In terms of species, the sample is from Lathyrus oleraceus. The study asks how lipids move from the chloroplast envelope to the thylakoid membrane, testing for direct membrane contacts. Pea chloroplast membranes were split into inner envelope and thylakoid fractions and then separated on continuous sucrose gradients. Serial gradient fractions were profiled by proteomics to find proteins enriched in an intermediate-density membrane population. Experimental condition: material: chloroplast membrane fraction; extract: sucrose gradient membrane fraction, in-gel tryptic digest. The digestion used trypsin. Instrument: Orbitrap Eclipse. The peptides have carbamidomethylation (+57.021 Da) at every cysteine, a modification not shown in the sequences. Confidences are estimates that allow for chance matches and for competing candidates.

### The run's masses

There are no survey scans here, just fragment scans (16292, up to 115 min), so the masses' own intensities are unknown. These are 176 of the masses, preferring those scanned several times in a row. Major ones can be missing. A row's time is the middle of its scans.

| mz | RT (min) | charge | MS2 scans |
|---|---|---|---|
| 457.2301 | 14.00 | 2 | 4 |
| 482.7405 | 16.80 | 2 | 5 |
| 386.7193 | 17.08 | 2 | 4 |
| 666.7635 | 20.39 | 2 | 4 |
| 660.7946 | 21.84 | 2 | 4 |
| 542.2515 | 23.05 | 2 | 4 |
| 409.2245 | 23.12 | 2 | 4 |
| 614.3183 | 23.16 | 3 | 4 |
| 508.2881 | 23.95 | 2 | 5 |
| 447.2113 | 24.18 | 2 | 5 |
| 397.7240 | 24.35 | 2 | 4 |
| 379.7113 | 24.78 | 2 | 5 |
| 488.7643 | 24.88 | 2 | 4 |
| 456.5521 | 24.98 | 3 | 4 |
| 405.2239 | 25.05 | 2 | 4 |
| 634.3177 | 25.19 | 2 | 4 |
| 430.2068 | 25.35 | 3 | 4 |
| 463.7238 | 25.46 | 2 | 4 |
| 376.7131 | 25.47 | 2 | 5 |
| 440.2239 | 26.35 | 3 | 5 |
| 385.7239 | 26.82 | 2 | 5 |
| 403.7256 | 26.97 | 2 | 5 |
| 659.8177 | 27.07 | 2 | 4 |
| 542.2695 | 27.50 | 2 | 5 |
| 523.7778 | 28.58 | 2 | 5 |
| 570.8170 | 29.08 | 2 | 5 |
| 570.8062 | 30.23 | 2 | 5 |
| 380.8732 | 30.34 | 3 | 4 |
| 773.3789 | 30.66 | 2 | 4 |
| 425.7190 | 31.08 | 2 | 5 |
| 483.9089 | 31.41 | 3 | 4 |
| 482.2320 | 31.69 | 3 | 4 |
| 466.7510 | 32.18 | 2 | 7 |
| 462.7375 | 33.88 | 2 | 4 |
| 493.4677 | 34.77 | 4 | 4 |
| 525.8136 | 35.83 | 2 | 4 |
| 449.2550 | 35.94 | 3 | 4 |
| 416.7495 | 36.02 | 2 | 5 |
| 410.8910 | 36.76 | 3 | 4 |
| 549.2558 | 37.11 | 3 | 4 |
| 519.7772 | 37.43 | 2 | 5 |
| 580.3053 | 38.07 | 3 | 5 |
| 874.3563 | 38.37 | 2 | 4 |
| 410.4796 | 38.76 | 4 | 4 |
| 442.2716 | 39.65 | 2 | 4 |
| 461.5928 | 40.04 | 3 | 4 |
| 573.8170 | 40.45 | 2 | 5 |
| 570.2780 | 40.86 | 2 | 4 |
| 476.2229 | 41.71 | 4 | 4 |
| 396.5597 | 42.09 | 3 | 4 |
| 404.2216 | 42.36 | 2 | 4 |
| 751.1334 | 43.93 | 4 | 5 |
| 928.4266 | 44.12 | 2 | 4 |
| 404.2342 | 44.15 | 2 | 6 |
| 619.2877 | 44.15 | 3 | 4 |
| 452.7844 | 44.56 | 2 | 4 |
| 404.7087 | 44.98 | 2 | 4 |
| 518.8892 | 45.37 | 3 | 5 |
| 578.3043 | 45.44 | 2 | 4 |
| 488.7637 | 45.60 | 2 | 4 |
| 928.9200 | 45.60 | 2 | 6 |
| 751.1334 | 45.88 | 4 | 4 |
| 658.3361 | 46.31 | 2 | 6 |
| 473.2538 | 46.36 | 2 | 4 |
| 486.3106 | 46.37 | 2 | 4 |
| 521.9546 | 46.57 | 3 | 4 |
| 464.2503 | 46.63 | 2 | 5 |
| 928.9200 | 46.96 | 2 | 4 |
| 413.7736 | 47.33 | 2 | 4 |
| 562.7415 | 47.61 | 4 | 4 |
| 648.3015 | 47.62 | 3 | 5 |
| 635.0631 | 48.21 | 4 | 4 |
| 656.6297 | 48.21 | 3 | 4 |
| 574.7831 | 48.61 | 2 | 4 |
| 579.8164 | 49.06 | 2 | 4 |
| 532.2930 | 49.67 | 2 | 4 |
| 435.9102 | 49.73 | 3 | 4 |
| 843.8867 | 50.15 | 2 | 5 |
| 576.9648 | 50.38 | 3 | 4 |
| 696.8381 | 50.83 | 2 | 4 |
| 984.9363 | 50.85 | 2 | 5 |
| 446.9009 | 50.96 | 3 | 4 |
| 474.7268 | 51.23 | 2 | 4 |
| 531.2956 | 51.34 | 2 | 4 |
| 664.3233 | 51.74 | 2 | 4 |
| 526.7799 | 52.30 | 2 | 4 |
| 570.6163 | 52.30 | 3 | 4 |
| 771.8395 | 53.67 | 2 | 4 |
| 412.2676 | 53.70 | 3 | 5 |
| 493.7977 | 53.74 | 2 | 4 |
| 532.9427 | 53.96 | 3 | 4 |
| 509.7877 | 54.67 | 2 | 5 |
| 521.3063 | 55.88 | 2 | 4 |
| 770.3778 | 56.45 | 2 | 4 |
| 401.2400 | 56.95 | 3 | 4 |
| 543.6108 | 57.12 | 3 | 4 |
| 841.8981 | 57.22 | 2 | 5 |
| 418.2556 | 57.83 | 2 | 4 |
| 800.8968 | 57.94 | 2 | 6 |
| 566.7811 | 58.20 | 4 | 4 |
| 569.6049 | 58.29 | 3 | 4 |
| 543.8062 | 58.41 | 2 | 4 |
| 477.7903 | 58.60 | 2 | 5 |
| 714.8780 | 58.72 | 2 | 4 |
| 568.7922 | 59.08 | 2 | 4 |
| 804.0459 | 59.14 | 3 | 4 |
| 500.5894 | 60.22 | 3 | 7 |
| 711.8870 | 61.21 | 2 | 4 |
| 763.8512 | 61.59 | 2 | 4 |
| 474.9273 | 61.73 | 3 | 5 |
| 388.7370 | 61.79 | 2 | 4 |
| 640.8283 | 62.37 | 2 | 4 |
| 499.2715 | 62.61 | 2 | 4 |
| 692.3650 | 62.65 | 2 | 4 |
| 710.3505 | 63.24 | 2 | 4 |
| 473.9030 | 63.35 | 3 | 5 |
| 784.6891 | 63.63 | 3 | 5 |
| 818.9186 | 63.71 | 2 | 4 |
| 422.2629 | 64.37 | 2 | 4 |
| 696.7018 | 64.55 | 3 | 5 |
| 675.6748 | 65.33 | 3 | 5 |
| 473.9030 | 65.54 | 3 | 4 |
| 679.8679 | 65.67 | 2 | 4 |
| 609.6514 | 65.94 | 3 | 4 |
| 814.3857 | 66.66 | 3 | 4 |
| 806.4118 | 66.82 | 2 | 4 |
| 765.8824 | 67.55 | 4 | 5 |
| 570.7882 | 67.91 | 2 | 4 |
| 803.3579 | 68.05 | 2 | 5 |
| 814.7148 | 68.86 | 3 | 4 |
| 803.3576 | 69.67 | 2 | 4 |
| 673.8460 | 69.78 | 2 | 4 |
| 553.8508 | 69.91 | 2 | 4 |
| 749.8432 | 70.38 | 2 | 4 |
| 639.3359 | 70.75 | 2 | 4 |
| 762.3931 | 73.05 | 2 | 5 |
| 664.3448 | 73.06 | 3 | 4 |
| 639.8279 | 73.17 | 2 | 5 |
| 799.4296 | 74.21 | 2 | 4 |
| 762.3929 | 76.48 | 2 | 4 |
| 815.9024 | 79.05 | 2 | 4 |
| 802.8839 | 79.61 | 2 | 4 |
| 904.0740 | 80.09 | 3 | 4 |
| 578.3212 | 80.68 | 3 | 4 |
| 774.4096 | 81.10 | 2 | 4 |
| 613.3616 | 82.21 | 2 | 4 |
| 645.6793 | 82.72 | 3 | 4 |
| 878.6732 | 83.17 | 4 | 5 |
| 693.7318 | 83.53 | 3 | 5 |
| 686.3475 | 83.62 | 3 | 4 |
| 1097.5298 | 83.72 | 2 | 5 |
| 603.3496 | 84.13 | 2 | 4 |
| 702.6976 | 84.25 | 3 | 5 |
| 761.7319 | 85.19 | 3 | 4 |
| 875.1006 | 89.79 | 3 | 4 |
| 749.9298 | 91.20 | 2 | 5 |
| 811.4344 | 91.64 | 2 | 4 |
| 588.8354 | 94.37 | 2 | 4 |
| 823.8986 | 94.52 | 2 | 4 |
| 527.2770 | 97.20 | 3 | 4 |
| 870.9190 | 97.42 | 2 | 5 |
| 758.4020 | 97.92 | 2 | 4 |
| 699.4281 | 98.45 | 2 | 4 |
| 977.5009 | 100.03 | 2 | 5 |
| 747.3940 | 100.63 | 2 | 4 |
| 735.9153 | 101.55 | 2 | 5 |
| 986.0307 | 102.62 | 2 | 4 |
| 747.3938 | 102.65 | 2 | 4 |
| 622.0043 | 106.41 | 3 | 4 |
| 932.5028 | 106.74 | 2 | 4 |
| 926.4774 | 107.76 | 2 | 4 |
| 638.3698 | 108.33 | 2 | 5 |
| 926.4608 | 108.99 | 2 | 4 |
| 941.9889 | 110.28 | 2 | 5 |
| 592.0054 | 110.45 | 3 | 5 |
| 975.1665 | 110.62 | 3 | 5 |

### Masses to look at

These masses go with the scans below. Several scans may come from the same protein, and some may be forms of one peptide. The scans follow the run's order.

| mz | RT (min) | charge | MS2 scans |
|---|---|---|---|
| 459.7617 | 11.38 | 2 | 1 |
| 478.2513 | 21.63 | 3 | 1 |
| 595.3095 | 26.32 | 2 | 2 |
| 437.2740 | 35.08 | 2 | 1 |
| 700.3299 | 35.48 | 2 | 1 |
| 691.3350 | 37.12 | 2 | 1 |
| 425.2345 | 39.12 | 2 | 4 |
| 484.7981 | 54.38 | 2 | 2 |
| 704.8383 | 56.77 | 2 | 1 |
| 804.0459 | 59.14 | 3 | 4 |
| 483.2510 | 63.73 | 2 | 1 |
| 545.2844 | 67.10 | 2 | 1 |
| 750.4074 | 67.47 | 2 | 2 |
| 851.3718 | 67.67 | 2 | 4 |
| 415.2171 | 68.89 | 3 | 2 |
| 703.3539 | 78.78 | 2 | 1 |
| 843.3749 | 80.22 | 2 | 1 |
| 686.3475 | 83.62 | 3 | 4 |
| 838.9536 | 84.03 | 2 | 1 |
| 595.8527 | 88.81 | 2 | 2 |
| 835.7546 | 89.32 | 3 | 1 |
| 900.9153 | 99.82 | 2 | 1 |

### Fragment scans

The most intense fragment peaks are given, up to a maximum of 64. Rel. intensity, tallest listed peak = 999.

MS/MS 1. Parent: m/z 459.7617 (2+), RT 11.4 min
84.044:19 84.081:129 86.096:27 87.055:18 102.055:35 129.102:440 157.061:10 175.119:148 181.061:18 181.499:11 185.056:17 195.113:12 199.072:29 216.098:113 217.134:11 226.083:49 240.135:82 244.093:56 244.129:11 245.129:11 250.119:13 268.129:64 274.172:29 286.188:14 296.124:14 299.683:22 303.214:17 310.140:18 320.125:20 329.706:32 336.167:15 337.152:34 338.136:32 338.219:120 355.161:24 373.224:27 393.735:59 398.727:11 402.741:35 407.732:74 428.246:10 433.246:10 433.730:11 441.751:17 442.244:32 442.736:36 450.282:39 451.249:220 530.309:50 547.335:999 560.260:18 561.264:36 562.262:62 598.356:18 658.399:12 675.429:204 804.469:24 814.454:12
Ions assigned: 84.04 imm(E-H2O), 84.08 imm(K-NH3), 87.06 a1, 102.06 imm(E), 175.12 y1, 216.10 a2, 217.13 internal PF-CO, 226.08 b2-H2O, 244.09 b2, 245.13 internal PF, 274.17 y4++, 286.19 y2-NH3, 303.21 y2, 329.71 y5-NH3++, 338.22 y5++, 355.16 b3-NH3, 373.22 internal KPF, 393.74 y6-H2O++, 402.74 y6++, 450.28 y3, 451.25 p-NH3++, 530.31 y4-NH3, 547.34 y4, 658.40 y5-NH3, 675.43 y5, 804.47 y6
Peptide: NEKPFKR
How sure: confident, 99%

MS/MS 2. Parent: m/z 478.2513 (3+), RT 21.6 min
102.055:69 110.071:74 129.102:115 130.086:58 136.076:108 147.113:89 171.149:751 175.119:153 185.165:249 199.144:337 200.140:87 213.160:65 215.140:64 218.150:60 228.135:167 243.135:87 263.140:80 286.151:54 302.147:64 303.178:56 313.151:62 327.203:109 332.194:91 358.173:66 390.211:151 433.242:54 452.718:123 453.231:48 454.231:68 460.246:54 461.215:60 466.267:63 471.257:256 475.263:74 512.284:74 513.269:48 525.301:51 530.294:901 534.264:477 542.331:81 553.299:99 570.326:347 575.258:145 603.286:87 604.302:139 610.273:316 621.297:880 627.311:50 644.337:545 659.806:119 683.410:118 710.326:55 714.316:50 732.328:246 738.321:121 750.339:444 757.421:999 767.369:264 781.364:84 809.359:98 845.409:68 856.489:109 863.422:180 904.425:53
Ions assigned: 102.06 imm(E), 175.12 y1, 286.15 y2-NH3, 302.15 y6-H2O++, 303.18 y2, 327.20 internal NLV, 358.17 b3, 390.21 y3, 454.23 b4-NH3, 471.26 b4, 513.27 b10-H2O++, 534.26 y5, 542.33 a5, 553.30 b5-NH3, 570.33 b5, 603.29 y6-H2O, 621.30 y6, 683.41 b6, 732.33 y7-H2O, 750.34 y7, 845.41 y8-H2O, 863.42 y8
Peptide: DKNLVLESGSSQR
How sure: confident, 99%
Apparently also in the isolation window: VVINPTNAK, charge 2, m/z 478.28; its peaks: 147.11 y1, 199.14 b2, 218.15 y2, 332.19 y3, 433.24 y4, 530.29 y5, 644.34 y6, 757.42 y7, 856.49 y8

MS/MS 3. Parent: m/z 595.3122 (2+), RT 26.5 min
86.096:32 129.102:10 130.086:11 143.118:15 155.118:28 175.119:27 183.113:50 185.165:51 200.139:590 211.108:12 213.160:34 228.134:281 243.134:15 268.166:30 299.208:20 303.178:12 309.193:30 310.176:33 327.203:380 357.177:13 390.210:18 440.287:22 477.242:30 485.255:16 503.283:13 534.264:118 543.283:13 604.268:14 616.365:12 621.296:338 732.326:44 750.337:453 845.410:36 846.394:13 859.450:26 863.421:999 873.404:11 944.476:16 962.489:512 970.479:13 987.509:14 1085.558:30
Relative to scan 2, this peptide measures about 243.12 Da lighter. Recurring here: that scan's y1, y2, y3, y5, y6, y7 and y8. Moved by the same mass: scan 2's b4 to 228.13 (b2 here), b5 to 327.20 (b3 here), b6 to 440.29 (b4 here).
Ions assigned: 86.10 imm(L/I), 175.12 y1, 185.17 internal LV-CO, 200.14 a2, 211.11 b2-NH3, 213.16 internal LV, 228.13 b2, 243.13 internal LE, 299.21 a3, 303.18 y2, 309.19 b3-H2O, 310.18 b3-NH3, 327.20 b3, 390.21 y3, 440.29 b4, 477.24 y4, 534.26 y5, 604.27 y6-NH3, 621.30 y6, 732.33 y7-H2O, 750.34 y7, 845.41 y8-H2O, 846.39 y8-NH3, 863.42 y8, 944.48 y9-H2O, 962.49 y9
Peptide: NLVLESGSSQR
How sure: confident, 99%
Apparently also in the isolation window: TTQNEINELK, charge 2, m/z 595.31; its peaks: 503.28 y4, 616.37 y5, 859.45 y7, 987.51 y8

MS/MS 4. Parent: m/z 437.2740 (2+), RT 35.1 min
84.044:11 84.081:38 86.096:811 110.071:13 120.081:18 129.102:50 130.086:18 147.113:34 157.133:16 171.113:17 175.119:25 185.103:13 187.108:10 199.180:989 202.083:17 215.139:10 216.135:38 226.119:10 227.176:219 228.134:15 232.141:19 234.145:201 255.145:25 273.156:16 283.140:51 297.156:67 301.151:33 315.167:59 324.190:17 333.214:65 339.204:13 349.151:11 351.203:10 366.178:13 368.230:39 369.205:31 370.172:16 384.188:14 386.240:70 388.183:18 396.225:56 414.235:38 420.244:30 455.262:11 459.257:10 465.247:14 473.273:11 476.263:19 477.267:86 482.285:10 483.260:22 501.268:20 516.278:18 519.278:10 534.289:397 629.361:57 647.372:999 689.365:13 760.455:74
Ions assigned: 84.08 imm(K-NH3), 86.10 imm(L/I), 129.10 y1-H2O, 130.09 y1-NH3, 147.11 y1, 171.11 internal LG, 187.11 internal SV, 199.18 a2, 202.08 internal GGS, 216.14 y2-H2O, 227.18 b2, 228.13 internal LGG, 234.15 y2, 301.15 internal GGSV, 315.17 internal LGGS, 324.19 y7++, 333.21 y3, 420.24 y4, 459.26 y5-H2O, 477.27 y5, 516.28 y6-H2O, 534.29 y6, 629.36 y7-H2O, 647.37 y7, 760.46 y8
Peptide: LILGGSVSK
How sure: confident, 99%

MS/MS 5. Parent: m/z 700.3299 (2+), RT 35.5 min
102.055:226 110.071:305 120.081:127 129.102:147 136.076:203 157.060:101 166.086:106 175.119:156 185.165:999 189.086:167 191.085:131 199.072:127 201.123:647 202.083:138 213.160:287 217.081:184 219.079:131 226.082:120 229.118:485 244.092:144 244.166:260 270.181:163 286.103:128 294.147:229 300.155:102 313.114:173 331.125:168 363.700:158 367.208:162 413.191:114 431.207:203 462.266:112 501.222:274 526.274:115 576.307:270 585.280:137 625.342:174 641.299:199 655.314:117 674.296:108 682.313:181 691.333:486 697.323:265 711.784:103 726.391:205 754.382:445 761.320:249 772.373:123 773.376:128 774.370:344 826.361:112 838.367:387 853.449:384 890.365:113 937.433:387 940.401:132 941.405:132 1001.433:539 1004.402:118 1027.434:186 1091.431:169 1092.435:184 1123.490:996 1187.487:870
Ions assigned: 102.06 imm(E), 136.08 imm(Y), 175.12 y1, 185.17 a2, 213.16 b2, 270.18 b3, 462.27 y4, 501.22 y8++, 576.31 y5, 691.33 y6, 774.37 y7-CH4SO, 838.37 y7, 937.43 y8-CH4SO, 1001.43 y8, 1187.49 y10
Peptide: LVGEYM(ox)DNSSIR
How sure: confident, 99%

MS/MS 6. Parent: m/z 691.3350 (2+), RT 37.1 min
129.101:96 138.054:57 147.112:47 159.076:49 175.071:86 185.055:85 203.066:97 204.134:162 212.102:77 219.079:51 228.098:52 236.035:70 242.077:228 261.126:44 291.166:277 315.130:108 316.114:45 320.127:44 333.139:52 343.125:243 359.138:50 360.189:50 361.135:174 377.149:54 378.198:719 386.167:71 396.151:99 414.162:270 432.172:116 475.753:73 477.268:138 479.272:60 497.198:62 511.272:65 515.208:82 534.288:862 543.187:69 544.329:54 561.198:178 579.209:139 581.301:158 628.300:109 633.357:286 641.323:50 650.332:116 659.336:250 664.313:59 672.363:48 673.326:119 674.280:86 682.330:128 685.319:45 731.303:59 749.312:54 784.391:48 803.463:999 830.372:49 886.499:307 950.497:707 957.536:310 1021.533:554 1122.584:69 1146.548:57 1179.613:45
Ions assigned: 129.10 y1-H2O, 147.11 y1, 159.08 internal GT, 175.07 a2, 185.06 b2-H2O, 203.07 b2, 204.13 y2, 219.08 internal AM(ox), 242.08 b3-H2O, 261.13 internal M(ox)L, 291.17 y3, 320.13 internal TAM(ox), 333.14 a4, 343.13 b4-H2O, 360.19 y4-H2O, 361.14 b4, 377.15 internal GTAM(ox), 378.20 y4, 414.16 b5-H2O, 432.17 b5, 475.75 y10++, 477.27 y5, 479.27 y11-CH4SO++, 511.27 y11++, 515.21 b6-CH4SO, 534.29 y6, 561.20 b6-H2O, 579.21 b6, 581.30 y13-H2O++, 633.36 y7, 659.34 p-CH4SO++, 672.36 y8-H2O, 674.28 b7-H2O, 682.33 p-H2O++, 685.32 b8-CH4SO, 731.30 b8-H2O, 749.31 b8, 803.46 y9, 830.37 b9-H2O, 886.50 y10-CH4SO, 950.50 y10, 957.54 y11-CH4SO, 1021.53 y11, 1122.58 y12, 1179.61 y13
Peptide: DSGTAM(ox)LGVGVSSGK
How sure: confident, 99%

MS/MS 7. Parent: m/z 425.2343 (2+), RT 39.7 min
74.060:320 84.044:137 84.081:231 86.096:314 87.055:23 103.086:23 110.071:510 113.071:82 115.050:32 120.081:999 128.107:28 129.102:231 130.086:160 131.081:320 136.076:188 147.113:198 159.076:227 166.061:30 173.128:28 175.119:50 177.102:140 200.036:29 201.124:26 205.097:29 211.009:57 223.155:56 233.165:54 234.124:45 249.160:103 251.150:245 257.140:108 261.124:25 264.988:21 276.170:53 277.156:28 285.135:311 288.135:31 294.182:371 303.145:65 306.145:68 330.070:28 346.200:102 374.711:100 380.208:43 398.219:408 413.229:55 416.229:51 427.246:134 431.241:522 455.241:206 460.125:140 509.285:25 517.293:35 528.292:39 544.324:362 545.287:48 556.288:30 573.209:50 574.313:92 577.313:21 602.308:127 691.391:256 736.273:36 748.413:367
Ions assigned: 74.06 a1, 84.08 imm(K-NH3), 86.10 imm(L/I), 110.07 imm(H), 120.08 imm(F), 129.10 y1-H2O, 130.09 y1-NH3, 131.08 a2, 147.11 y1, 159.08 b2, 177.10 internal GF-CO, 205.10 internal GF, 223.16 internal LH-CO, 251.15 internal LH, 257.14 internal HF-CO, 276.17 y2-H2O, 277.16 y2-NH3, 285.14 internal HF, 288.14 b3-H2O, 294.18 y2, 306.15 b3, 346.20 y5++, 374.71 y6++, 398.22 internal FLH, 413.23 y3-H2O, 416.23 p-H2O++, 431.24 y3, 455.24 internal GFLH, 528.29 a5, 544.32 y4, 545.29 internal FLHF, 556.29 b5, 691.39 y5, 748.41 y6
Peptide: TGFLHFK
How sure: confident, 99%

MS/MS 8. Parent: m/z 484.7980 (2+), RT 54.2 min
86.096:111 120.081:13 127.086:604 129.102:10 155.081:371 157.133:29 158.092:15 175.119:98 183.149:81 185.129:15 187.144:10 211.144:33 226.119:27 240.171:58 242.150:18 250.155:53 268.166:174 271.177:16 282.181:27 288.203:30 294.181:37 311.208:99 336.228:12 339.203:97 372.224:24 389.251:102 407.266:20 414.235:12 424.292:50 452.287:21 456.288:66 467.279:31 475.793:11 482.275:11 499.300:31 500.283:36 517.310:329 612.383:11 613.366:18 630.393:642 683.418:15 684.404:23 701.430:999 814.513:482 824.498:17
Ions assigned: 86.10 imm(L/I), 127.09 a2, 155.08 b2, 157.13 internal LA-CO, 158.09 y1-NH3, 175.12 y1, 183.15 internal PL-CO, 185.13 internal LA, 211.14 internal PL, 240.17 a3, 242.15 internal LQ, 250.16 b3-H2O, 268.17 b3, 271.18 y2-NH3, 282.18 internal PLA, 288.20 y2, 311.21 a4, 339.20 b4, 372.22 y3-NH3, 389.25 y3, 414.24 internal ALQT, 424.29 a5, 452.29 b5, 456.29 y8++, 475.79 p-H2O++, 499.30 y4-H2O, 500.28 y4-NH3, 517.31 y4, 612.38 y5-H2O, 613.37 y5-NH3, 630.39 y5, 683.42 y6-H2O, 684.40 y6-NH3, 701.43 y6, 814.51 y7
Peptide: GPLALQTLR
How sure: confident, 99%

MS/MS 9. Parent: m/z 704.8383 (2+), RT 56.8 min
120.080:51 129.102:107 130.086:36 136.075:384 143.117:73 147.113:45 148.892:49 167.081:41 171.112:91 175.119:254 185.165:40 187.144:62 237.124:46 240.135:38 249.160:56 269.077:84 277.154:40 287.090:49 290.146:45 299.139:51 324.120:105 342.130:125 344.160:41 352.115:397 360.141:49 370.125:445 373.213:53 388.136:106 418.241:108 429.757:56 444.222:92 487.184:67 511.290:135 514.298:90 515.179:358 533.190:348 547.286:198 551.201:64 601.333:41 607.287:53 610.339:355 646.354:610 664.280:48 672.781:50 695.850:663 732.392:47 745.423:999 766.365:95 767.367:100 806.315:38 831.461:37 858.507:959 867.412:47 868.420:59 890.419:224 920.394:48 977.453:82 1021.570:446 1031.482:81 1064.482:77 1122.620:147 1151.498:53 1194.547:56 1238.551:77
Ions assigned: -
Peptide: not identified

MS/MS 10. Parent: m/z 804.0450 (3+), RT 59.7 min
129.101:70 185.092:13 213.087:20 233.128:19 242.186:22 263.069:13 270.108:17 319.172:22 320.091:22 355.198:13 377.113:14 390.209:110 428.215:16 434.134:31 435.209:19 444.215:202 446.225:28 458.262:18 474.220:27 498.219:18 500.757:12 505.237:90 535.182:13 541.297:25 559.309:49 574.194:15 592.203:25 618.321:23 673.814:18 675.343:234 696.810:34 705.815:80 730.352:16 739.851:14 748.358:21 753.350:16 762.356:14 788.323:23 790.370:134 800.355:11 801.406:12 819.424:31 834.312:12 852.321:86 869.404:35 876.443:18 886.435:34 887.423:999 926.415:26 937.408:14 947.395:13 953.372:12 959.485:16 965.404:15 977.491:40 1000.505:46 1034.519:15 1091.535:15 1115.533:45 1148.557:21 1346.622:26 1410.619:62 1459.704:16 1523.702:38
Ions assigned: 242.19 b2, 263.07 internal M(ox)D, 319.17 y3, 320.09 internal GM(ox)D, 377.11 internal GGM(ox)D, 390.21 y4, 435.21 y9-NH3++, 446.23 internal KTDT, 458.26 b4, 505.24 y5, 541.30 b5-H2O, 559.31 b5, 618.32 y6, 675.34 y7, 696.81 b14-H2O++, 705.82 b14++, 753.35 b15-H2O++, 762.36 b15++, 801.41 b7-H2O, 819.42 b7, 869.40 y9-NH3, 876.44 b8, 886.44 y9, 959.49 b9-H2O, 977.49 b9, 1034.52 b10, 1091.54 b11, 1148.56 b12, 1346.62 b14-CH4SO, 1410.62 b14, 1459.70 b15-CH4SO, 1523.70 b15
Peptide: IKTDTPYGTGGGM(ox)DLPNGLDASGR as its M+1 isotope
How sure: fairly confident, 90%

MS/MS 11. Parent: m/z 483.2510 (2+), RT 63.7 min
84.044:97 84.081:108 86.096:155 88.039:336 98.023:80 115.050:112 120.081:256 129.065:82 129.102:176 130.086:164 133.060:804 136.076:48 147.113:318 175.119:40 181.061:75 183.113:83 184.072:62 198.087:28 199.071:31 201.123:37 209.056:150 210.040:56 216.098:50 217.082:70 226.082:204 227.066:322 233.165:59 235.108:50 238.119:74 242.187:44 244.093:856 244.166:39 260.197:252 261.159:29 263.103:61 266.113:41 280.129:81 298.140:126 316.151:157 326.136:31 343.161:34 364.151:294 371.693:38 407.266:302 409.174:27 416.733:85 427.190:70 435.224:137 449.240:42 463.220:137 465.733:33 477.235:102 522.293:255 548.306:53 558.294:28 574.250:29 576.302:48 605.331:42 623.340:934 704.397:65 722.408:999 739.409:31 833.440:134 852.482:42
Ions assigned: 84.04 imm(Q-NH3), 84.08 imm(K-NH3), 86.10 imm(L/I), 88.04 a1, 120.08 imm(F), 129.10 y1-H2O, 130.09 y1-NH3, 147.11 y1, 183.11 internal VT-H2O, 199.07 internal TD-H2O, 201.12 internal VT, 216.10 a2, 217.08 internal TD, 226.08 b2-H2O, 227.07 b2-NH3, 233.17 internal FL-CO, 235.11 internal DF-CO, 242.19 y2-H2O, 244.09 b2, 260.20 y2, 261.16 internal FL, 263.10 internal DF, 298.14 internal VTD-H2O, 316.15 internal VTD, 326.14 b3-NH3, 343.16 b3, 364.15 internal TDF, 407.27 y3, 416.73 y7-H2O++, 463.22 internal VTDF, 477.24 internal TDFL, 522.29 y4, 605.33 y5-H2O, 623.34 y5, 704.40 y6-H2O, 722.41 y6, 833.44 y7-NH3
Peptide: DQVTDFLK
How sure: confident, 99%

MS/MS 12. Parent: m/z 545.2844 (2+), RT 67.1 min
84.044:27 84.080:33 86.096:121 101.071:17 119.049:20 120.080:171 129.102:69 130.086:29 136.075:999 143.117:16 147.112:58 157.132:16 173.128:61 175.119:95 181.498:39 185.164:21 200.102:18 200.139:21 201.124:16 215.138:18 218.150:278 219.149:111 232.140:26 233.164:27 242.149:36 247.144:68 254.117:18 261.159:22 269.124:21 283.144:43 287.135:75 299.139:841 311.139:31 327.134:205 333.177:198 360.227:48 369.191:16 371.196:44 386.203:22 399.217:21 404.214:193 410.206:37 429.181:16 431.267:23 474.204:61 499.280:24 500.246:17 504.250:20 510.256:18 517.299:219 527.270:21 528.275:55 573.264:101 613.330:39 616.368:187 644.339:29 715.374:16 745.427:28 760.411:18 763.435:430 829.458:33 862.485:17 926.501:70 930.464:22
Ions assigned: 84.08 imm(K-NH3), 86.10 imm(L/I), 120.08 imm(F), 129.10 y1-H2O, 130.09 y1-NH3, 136.08 imm(Y), 147.11 y1, 200.14 y2-H2O, 201.12 y2-NH3, 218.15 y2, 219.15 internal FV-CO, 247.14 internal FV, 283.14 internal YF-CO, 299.14 a2, 311.14 internal YF, 327.13 b2, 333.18 y3, 360.23 internal FVI, 371.20 internal IAN(deam)A, 386.20 y4-H2O, 404.21 y4, 410.21 internal YFV, 431.27 internal FVIA, 474.20 b3, 517.30 y5, 573.26 b4, 616.37 y6, 763.44 y7, 926.50 y8
Peptide: YYFVIAN(deam)AK
How sure: confident, 99%

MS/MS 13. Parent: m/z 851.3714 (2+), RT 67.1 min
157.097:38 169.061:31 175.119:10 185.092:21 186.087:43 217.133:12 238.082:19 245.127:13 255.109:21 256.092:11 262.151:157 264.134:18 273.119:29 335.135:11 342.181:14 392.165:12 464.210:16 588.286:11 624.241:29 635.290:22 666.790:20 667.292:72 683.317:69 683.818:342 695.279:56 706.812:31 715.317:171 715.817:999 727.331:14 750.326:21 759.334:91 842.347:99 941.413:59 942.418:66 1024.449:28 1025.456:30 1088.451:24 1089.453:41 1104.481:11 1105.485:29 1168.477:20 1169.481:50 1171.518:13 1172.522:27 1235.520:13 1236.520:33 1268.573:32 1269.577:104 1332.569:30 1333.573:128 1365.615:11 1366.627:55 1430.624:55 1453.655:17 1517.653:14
Ions assigned: 169.06 b2-NH3, 175.12 y1, 186.09 b2, 245.13 a3, 255.11 b3-H2O, 256.09 b3-NH3, 262.15 y2, 273.12 b3, 342.18 internal PPF, 392.17 internal PFM(ox), 464.21 y4, 588.29 internal PPFM(ox)V, 624.24 y5, 666.79 y11++, 683.32 y12-CH4SO++, 695.28 y6, 715.32 y12++, 842.35 y7, 941.41 y8, 942.42 y8 13C, 1024.45 y9-CH4SO, 1025.46 y9-CH4SO 13C, 1088.45 y9, 1171.52 y10-CH4SO, 1235.52 y10, 1268.57 y11-CH4SO, 1332.57 y11
Peptide: GQSPPFM(ox)VFACSDSR
How sure: confident, 99%

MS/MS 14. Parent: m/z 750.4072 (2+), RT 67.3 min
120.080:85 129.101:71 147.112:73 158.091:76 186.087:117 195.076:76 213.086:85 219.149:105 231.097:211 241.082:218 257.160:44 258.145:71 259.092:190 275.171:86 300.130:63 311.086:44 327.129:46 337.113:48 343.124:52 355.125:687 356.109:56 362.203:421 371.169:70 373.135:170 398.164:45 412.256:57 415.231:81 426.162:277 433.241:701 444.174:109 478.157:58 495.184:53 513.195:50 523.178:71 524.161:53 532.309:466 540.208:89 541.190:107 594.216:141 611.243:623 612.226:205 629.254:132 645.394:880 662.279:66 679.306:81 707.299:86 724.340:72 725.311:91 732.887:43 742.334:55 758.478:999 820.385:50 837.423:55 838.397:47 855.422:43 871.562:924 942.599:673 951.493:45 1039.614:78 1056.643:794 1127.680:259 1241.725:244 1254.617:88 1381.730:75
Ions assigned: 129.10 y1-H2O, 147.11 y1, 158.09 internal NA-CO, 186.09 internal NA, 231.10 a2, 241.08 b2-H2O, 257.16 y2-H2O, 258.15 y2-NH3, 259.09 b2, 275.17 y2, 300.13 internal NAN, 355.13 b3-H2O, 356.11 b3-NH3, 362.20 y3, 371.17 internal NANA, 373.14 b3, 412.26 internal NALI, 415.23 y4-H2O, 426.16 b4-H2O, 433.24 y4, 444.17 b4, 532.31 y5, 540.21 b5-H2O, 541.19 b5-NH3, 611.24 b6-H2O, 612.23 b6-NH3, 629.25 b6, 645.39 y6, 725.31 b7-NH3, 742.33 b7, 758.48 y7, 838.40 b8-NH3, 855.42 b8, 871.56 y8, 942.60 y9, 1039.61 y10-NH3, 1056.64 y10, 1127.68 y11, 1241.73 y12
Peptide: EENANALILVASQK
How sure: confident, 99%

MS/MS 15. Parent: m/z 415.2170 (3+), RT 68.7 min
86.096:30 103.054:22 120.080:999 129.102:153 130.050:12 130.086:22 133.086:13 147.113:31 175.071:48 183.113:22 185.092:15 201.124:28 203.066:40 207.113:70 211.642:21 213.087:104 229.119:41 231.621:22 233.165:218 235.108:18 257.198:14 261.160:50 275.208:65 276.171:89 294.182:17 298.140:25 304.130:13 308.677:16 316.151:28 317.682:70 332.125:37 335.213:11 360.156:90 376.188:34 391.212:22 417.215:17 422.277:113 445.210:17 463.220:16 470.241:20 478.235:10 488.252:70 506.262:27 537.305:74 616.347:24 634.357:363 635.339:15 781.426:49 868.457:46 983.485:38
Ions assigned: 86.10 imm(L/I), 120.08 imm(F), 129.10 y1-H2O, 130.09 y1-NH3, 147.11 y1, 175.07 internal DS-CO, 185.09 internal PD-CO, 201.12 internal LD-CO, 203.07 internal DS, 207.11 internal SF-CO, 211.64 y3++, 213.09 internal PD, 229.12 internal LD, 233.17 a2, 235.11 internal SF, 257.20 y2-H2O, 261.16 b2, 275.21 y2, 276.17 internal FK, 298.14 internal LDS-H2O, 308.68 y5-H2O++, 316.15 internal LDS, 317.68 y5++, 360.16 internal FPD, 376.19 b3, 391.21 y6++, 422.28 y3, 445.21 b4-H2O, 463.22 b4, 488.25 internal PDFK, 537.31 y4, 616.35 y5-H2O, 634.36 y5, 781.43 y6, 868.46 y7, 983.49 y8
Peptide: FLDSFPDFKK
How sure: confident, 99%

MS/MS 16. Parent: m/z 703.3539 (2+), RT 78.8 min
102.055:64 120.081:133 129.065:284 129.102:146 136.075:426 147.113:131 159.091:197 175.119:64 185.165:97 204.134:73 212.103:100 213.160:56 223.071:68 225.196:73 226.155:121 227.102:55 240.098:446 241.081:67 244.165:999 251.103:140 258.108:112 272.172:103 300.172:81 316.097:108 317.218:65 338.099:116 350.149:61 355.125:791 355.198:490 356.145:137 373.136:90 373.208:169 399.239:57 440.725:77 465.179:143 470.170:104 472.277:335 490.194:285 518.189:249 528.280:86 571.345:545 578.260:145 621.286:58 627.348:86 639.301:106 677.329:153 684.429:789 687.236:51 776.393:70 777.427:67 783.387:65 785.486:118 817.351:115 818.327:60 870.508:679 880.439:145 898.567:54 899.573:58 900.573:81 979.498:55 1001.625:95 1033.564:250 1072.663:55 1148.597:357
Ions assigned: 102.06 a1, 129.10 y1-H2O, 136.08 imm(Y), 147.11 y1, 159.09 imm(W), 185.17 internal LV-CO, 213.16 internal LV, 226.16 y2-H2O, 227.10 internal EP, 240.10 b2-H2O, 241.08 b2-NH3, 244.17 y2, 258.11 b2, 300.17 internal WL, 350.15 internal YW, 355.13 b3-H2O, 355.20 y3-H2O, 373.14 b3, 373.21 y3, 399.24 internal WLV, 465.18 internal DYW, 472.28 y4, 518.19 b4-H2O, 571.35 y5, 578.26 internal DYWL, 684.43 y6, 817.35 b6-H2O, 870.51 y7, 1033.56 y8, 1148.60 y9
Peptide: EQDYWLVVEPK
How sure: confident, 99%

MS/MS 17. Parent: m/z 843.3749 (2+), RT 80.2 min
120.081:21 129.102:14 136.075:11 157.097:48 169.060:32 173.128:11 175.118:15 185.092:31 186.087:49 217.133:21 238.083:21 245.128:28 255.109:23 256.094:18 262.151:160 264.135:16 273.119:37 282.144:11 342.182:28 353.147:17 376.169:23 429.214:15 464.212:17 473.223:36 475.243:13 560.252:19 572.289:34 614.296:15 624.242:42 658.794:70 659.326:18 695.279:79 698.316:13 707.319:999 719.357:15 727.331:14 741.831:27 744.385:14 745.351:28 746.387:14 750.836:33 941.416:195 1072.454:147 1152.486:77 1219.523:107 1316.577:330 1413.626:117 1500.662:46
Compared with scan 13, this peptide measures about 15.99 Da lighter. Shared peaks include that scan's b2, b3, y1, y2, y4, y5, y6 and y8. Shifted by that mass, divided by the ion's charge: scan 13's y9 to 1072.45, y10 to 1219.52, y11 to 1316.58, y11++ to 658.79, y12++ to 707.32.
Ions assigned: 120.08 imm(F), 157.10 internal SP-CO, 169.06 b2-NH3, 175.12 y1, 185.09 internal SP, 186.09 b2, 217.13 internal PF-CO, 245.13 internal PF, 255.11 b3-H2O, 256.09 b3-NH3, 262.15 y2, 264.14 internal SPP-H2O, 273.12 b3, 282.14 internal SPP, 342.18 internal PPF, 353.15 b4-NH3, 376.17 internal PFM, 429.21 internal SPPF, 464.21 y4, 473.22 internal PPFM, 572.29 internal PPFMV, 614.30 b6, 624.24 y5, 658.79 y11++, 695.28 y6, 698.32 y12-H2O++, 707.32 y12++, 719.36 internal PPFMVF, 741.83 y13-H2O++, 750.84 y13++, 941.42 y8, 1072.45 y9, 1219.52 y10, 1316.58 y11, 1413.63 y12, 1500.66 y13
Peptide: GQSPPFMVFACSDSR
How sure: confident, 99%

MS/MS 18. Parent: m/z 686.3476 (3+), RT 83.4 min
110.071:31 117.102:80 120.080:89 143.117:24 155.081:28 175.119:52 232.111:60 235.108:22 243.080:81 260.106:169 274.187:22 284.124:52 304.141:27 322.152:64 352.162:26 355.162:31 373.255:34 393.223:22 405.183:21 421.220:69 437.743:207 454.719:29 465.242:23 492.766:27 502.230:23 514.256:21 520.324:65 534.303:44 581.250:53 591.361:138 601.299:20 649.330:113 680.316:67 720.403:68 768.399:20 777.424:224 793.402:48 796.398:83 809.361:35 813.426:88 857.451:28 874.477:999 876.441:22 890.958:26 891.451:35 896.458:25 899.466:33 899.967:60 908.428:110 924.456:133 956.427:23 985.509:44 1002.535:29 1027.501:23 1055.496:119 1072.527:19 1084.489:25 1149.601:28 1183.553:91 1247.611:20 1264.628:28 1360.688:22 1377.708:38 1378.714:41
Ions assigned: 110.07 imm(H), 120.08 imm(F), 155.08 internal PG, 175.12 y1, 232.11 a2, 260.11 b2, 274.19 y2, 284.12 internal PGE, 304.14 internal PSH-H2O, 322.15 internal PSH, 355.16 internal PGEA, 373.26 y3, 421.22 internal PSHV, 437.74 y8++, 454.72 b8++, 465.24 internal HVLD, 492.77 y9-H2O++, 502.23 internal PGEAF, 520.32 y4, 534.30 internal PSHVL, 581.25 b5, 591.36 y5, 601.30 internal PGEAFV, 649.33 internal PSHVLD, 680.32 b6, 720.40 y6, 777.42 y7, 793.40 b7, 857.45 y8-NH3, 874.48 y8, 890.96 y16-NH3++, 891.45 y16-NH3++ 13C, 899.47 y16++, 899.97 y16++ 13C, 908.43 b8, 985.51 y9-NH3, 1002.54 y9, 1027.50 a9, 1055.50 b9, 1149.60 y10, 1183.55 b10, 1247.61 y11-NH3, 1264.63 y11, 1360.69 y12-NH3, 1377.71 y12, 1378.71 y12 13C
Peptide: VCPSHVLDFQPGEAFVVR
How sure: confident, 99%

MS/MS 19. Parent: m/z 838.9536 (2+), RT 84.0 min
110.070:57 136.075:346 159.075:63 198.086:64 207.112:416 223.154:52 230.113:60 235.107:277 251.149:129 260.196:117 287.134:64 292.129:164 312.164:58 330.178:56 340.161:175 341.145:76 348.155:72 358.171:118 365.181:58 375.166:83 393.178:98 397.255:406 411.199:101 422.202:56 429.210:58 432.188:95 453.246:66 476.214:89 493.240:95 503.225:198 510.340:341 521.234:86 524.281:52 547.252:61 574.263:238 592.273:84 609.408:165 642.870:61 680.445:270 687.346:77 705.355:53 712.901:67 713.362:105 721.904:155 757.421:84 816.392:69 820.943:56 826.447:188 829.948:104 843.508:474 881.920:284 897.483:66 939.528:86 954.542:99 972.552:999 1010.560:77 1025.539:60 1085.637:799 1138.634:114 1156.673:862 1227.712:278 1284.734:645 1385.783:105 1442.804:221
Ions assigned: 110.07 imm(H), 136.08 imm(Y), 159.08 internal GT, 207.11 a2, 223.15 internal LH-CO, 230.11 internal AGT, 235.11 b2, 251.15 internal LH, 260.20 y2, 287.13 internal AGTG, 292.13 b3, 365.18 a4, 375.17 b4-H2O, 393.18 b4, 397.26 y3, 432.19 b5-H2O, 493.24 a6, 503.23 b6-H2O, 510.34 y4, 521.23 b6, 574.26 b7-H2O, 592.27 b7, 609.41 y5, 642.87 y12++, 680.45 y6, 687.35 b8-H2O, 705.36 b8, 712.90 y14-H2O++, 721.90 y14++, 757.42 y15++, 816.39 b9-H2O, 829.95 p-H2O++, 843.51 y7, 954.54 y8-H2O, 972.55 y8, 1085.64 y9, 1156.67 y10, 1227.71 y11, 1284.73 y12, 1385.78 y13, 1442.80 y14
Peptide: YAGTGAAIEYAVLHLK
How sure: confident, 99%

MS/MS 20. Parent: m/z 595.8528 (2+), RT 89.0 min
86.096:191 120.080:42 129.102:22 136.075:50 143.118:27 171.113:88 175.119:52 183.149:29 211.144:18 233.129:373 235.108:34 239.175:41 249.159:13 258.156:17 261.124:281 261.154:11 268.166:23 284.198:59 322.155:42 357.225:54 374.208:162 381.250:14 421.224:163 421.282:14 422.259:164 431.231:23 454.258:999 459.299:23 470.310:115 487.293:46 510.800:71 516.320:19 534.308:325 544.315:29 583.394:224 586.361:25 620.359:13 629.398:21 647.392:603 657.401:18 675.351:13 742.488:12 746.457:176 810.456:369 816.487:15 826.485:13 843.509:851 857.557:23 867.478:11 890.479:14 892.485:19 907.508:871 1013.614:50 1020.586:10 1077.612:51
Ions assigned: 86.10 imm(L/I), 136.08 imm(Y), 143.12 a2, 171.11 b2, 175.12 y1, 183.15 internal LP-CO, 211.14 internal LP, 233.13 internal PY-CO, 258.16 y2-CH4SO, 261.12 internal PY, 268.17 internal GLP, 284.20 b3, 322.16 y2, 357.23 y3-CH4SO, 374.21 internal LPY, 381.25 b4, 421.22 y3, 422.26 y7-CH4SO++, 431.23 internal GLPY, 454.26 y7++, 470.31 y4-CH4SO, 487.29 internal LPYL, 510.80 y8++, 516.32 a5, 534.31 y4, 544.32 b5, 583.39 y5-CH4SO, 586.36 internal PYLLV, 629.40 a6, 647.39 y5, 657.40 b6, 746.46 y6-CH4SO, 810.46 y6, 843.51 y7-CH4SO, 890.48 y7-NH3, 907.51 y7, 1013.61 y9-CH4SO, 1020.59 y8, 1077.61 y9
Peptide: LGLPYLLVM(ox)R
How sure: confident, 99%

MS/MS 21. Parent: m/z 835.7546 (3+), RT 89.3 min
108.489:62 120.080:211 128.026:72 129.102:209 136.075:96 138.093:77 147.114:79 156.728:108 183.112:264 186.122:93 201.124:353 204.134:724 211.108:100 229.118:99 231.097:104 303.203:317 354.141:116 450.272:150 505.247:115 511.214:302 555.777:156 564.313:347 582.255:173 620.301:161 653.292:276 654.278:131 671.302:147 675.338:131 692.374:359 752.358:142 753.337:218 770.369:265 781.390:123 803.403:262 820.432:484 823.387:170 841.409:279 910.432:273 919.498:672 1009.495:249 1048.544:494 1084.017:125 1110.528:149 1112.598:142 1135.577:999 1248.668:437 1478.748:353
Ions assigned: 120.08 imm(F), 129.10 y1-H2O, 147.11 y1, 186.12 y2-H2O, 201.12 a2, 204.13 y2, 211.11 b2-H2O, 229.12 b2, 231.10 internal TE, 303.20 y3, 450.27 y4, 511.21 b5-H2O, 564.31 y5, 582.26 b6-H2O, 653.29 b7-H2O, 654.28 b7-NH3, 671.30 b7, 675.34 y6-NH3, 692.37 y6, 752.36 b8-H2O, 753.34 b8-NH3, 770.37 b8, 803.40 y7-NH3, 820.43 y7, 823.39 b9-H2O, 841.41 b9, 910.43 b10-H2O, 919.50 y8, 1009.50 b11-H2O, 1048.54 y9, 1135.58 y10, 1248.67 y11, 1478.75 y13
Peptide: EVENGAAVASVTEISEVQQNFVGK
How sure: confident, 99%

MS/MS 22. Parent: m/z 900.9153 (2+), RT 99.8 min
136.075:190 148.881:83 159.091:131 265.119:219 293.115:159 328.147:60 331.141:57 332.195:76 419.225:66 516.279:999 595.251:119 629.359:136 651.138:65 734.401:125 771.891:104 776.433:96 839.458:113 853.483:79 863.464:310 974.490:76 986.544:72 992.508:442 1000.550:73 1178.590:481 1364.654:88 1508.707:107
Ions assigned: 136.08 imm(Y), 159.09 imm(W), 265.12 a2, 293.12 b2, 331.14 internal SGW, 332.20 y3, 419.23 y4, 516.28 y5, 629.36 y6, 776.43 y7, 863.46 y8, 974.49 y9-H2O, 992.51 y9, 1178.59 y10, 1364.65 y11, 1508.71 y13
Peptide: YESGWWESFLPSGQK
How sure: confident, 99%

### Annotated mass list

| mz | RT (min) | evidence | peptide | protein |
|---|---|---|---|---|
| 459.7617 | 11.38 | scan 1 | NEKPFKR | GYF domain-containing protein (A0A9D4VXE0) |
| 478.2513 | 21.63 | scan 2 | DKNLVLESGSSQR | Peptidoglycan binding-like domain-containing protein (A0A9D4WB05) |
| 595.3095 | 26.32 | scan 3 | NLVLESGSSQR | Peptidoglycan binding-like domain-containing protein (A0A9D4WB05) |
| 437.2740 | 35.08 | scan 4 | LILGGSVSK | Ascorbate transporter (A0A9D4XMV0) |
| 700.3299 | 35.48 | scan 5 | LVGEYM(ox)DNSSIR | Aldehyde dehydrogenase (A0A9D4W286) |
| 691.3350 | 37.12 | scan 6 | DSGTAM(ox)LGVGVSSGK | ftsZ |
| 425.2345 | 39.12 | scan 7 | TGFLHFK | Carbonic anhydrase, chloroplastic (P17067) |
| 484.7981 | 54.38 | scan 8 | GPLALQTLR | GYF domain-containing protein (A0A9D4VXE0) |
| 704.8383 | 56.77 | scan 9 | not assigned | - |
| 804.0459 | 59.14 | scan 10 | IKTDTPYGTGGGM(ox)DLPNGLDASGR as its M+1 isotope | Photosystem II 10 kDa polypeptide, chloroplastic (A0A9D5BDU1) |
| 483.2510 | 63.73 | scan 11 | DQVTDFLK | AB hydrolase-1 domain-containing protein (A0A9D5AN98) |
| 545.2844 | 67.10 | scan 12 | YYFVIAN(deam)AK | Uncharacterized protein (A0A9D5AHZ8) |
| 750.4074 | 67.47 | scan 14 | EENANALILVASQK | Probable sodium/metabolite cotransporter BASS4, chloroplastic (A0A9D4W844) |
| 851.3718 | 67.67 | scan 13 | GQSPPFM(ox)VFACSDSR | Carbonic anhydrase, chloroplastic (P17067) |
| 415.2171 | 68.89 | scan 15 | FLDSFPDFKK | Uncharacterized protein (A0A9D5AHZ8) |
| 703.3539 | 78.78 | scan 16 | EQDYWLVVEPK | Uncharacterized protein (A0A9D5AHZ8) |
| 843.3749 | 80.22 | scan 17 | GQSPPFMVFACSDSR | Carbonic anhydrase, chloroplastic (P17067) |
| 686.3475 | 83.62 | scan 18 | VCPSHVLDFQPGEAFVVR | Carbonic anhydrase, chloroplastic (P17067) |
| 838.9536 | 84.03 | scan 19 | YAGTGAAIEYAVLHLK | Carbonic anhydrase, chloroplastic (P17067) |
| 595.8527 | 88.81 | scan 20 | LGLPYLLVM(ox)R | Ascorbate transporter (A0A9D4XMV0) |
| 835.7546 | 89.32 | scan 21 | EVENGAAVASVTEISEVQQNFVGK | Peptidoglycan binding-like domain-containing protein (A0A9D4WB05) |
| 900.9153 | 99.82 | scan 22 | YESGWWESFLPSGQK | Uncharacterized protein (A0A9D5AHZ8) |

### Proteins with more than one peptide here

- Scans 1 and 8: 2 peptides of GYF domain-containing protein (KIW84_076767, A0A9D4VXE0). These scans cover residues 183-189 and 284-292 of its 544 residues.
- Scans 2, 3 and 21: 3 peptides of Peptidoglycan binding-like domain-containing protein (KIW84_063795, A0A9D4WB05). These scans cover residues 127-139 and 267-290 of its 390 residues.
- Scans 4 and 20: 2 peptides of Ascorbate transporter (KIW84_045294, A0A9D4XMV0). These scans cover residues 268-277 and 374-382 of its 588 residues.
- Scans 7, 13, 17, 18 and 19: 4 peptides of Carbonic anhydrase, chloroplastic (P17067). These scans cover residues 126-132, 149-181 and 195-210 of its 328 residues.
- Scans 12, 15, 16 and 22: 4 peptides of Uncharacterized protein (KIW84_054176, A0A9D5AHZ8). These scans cover residues 89-97, 123-143 and 206-220 of its 225 residues.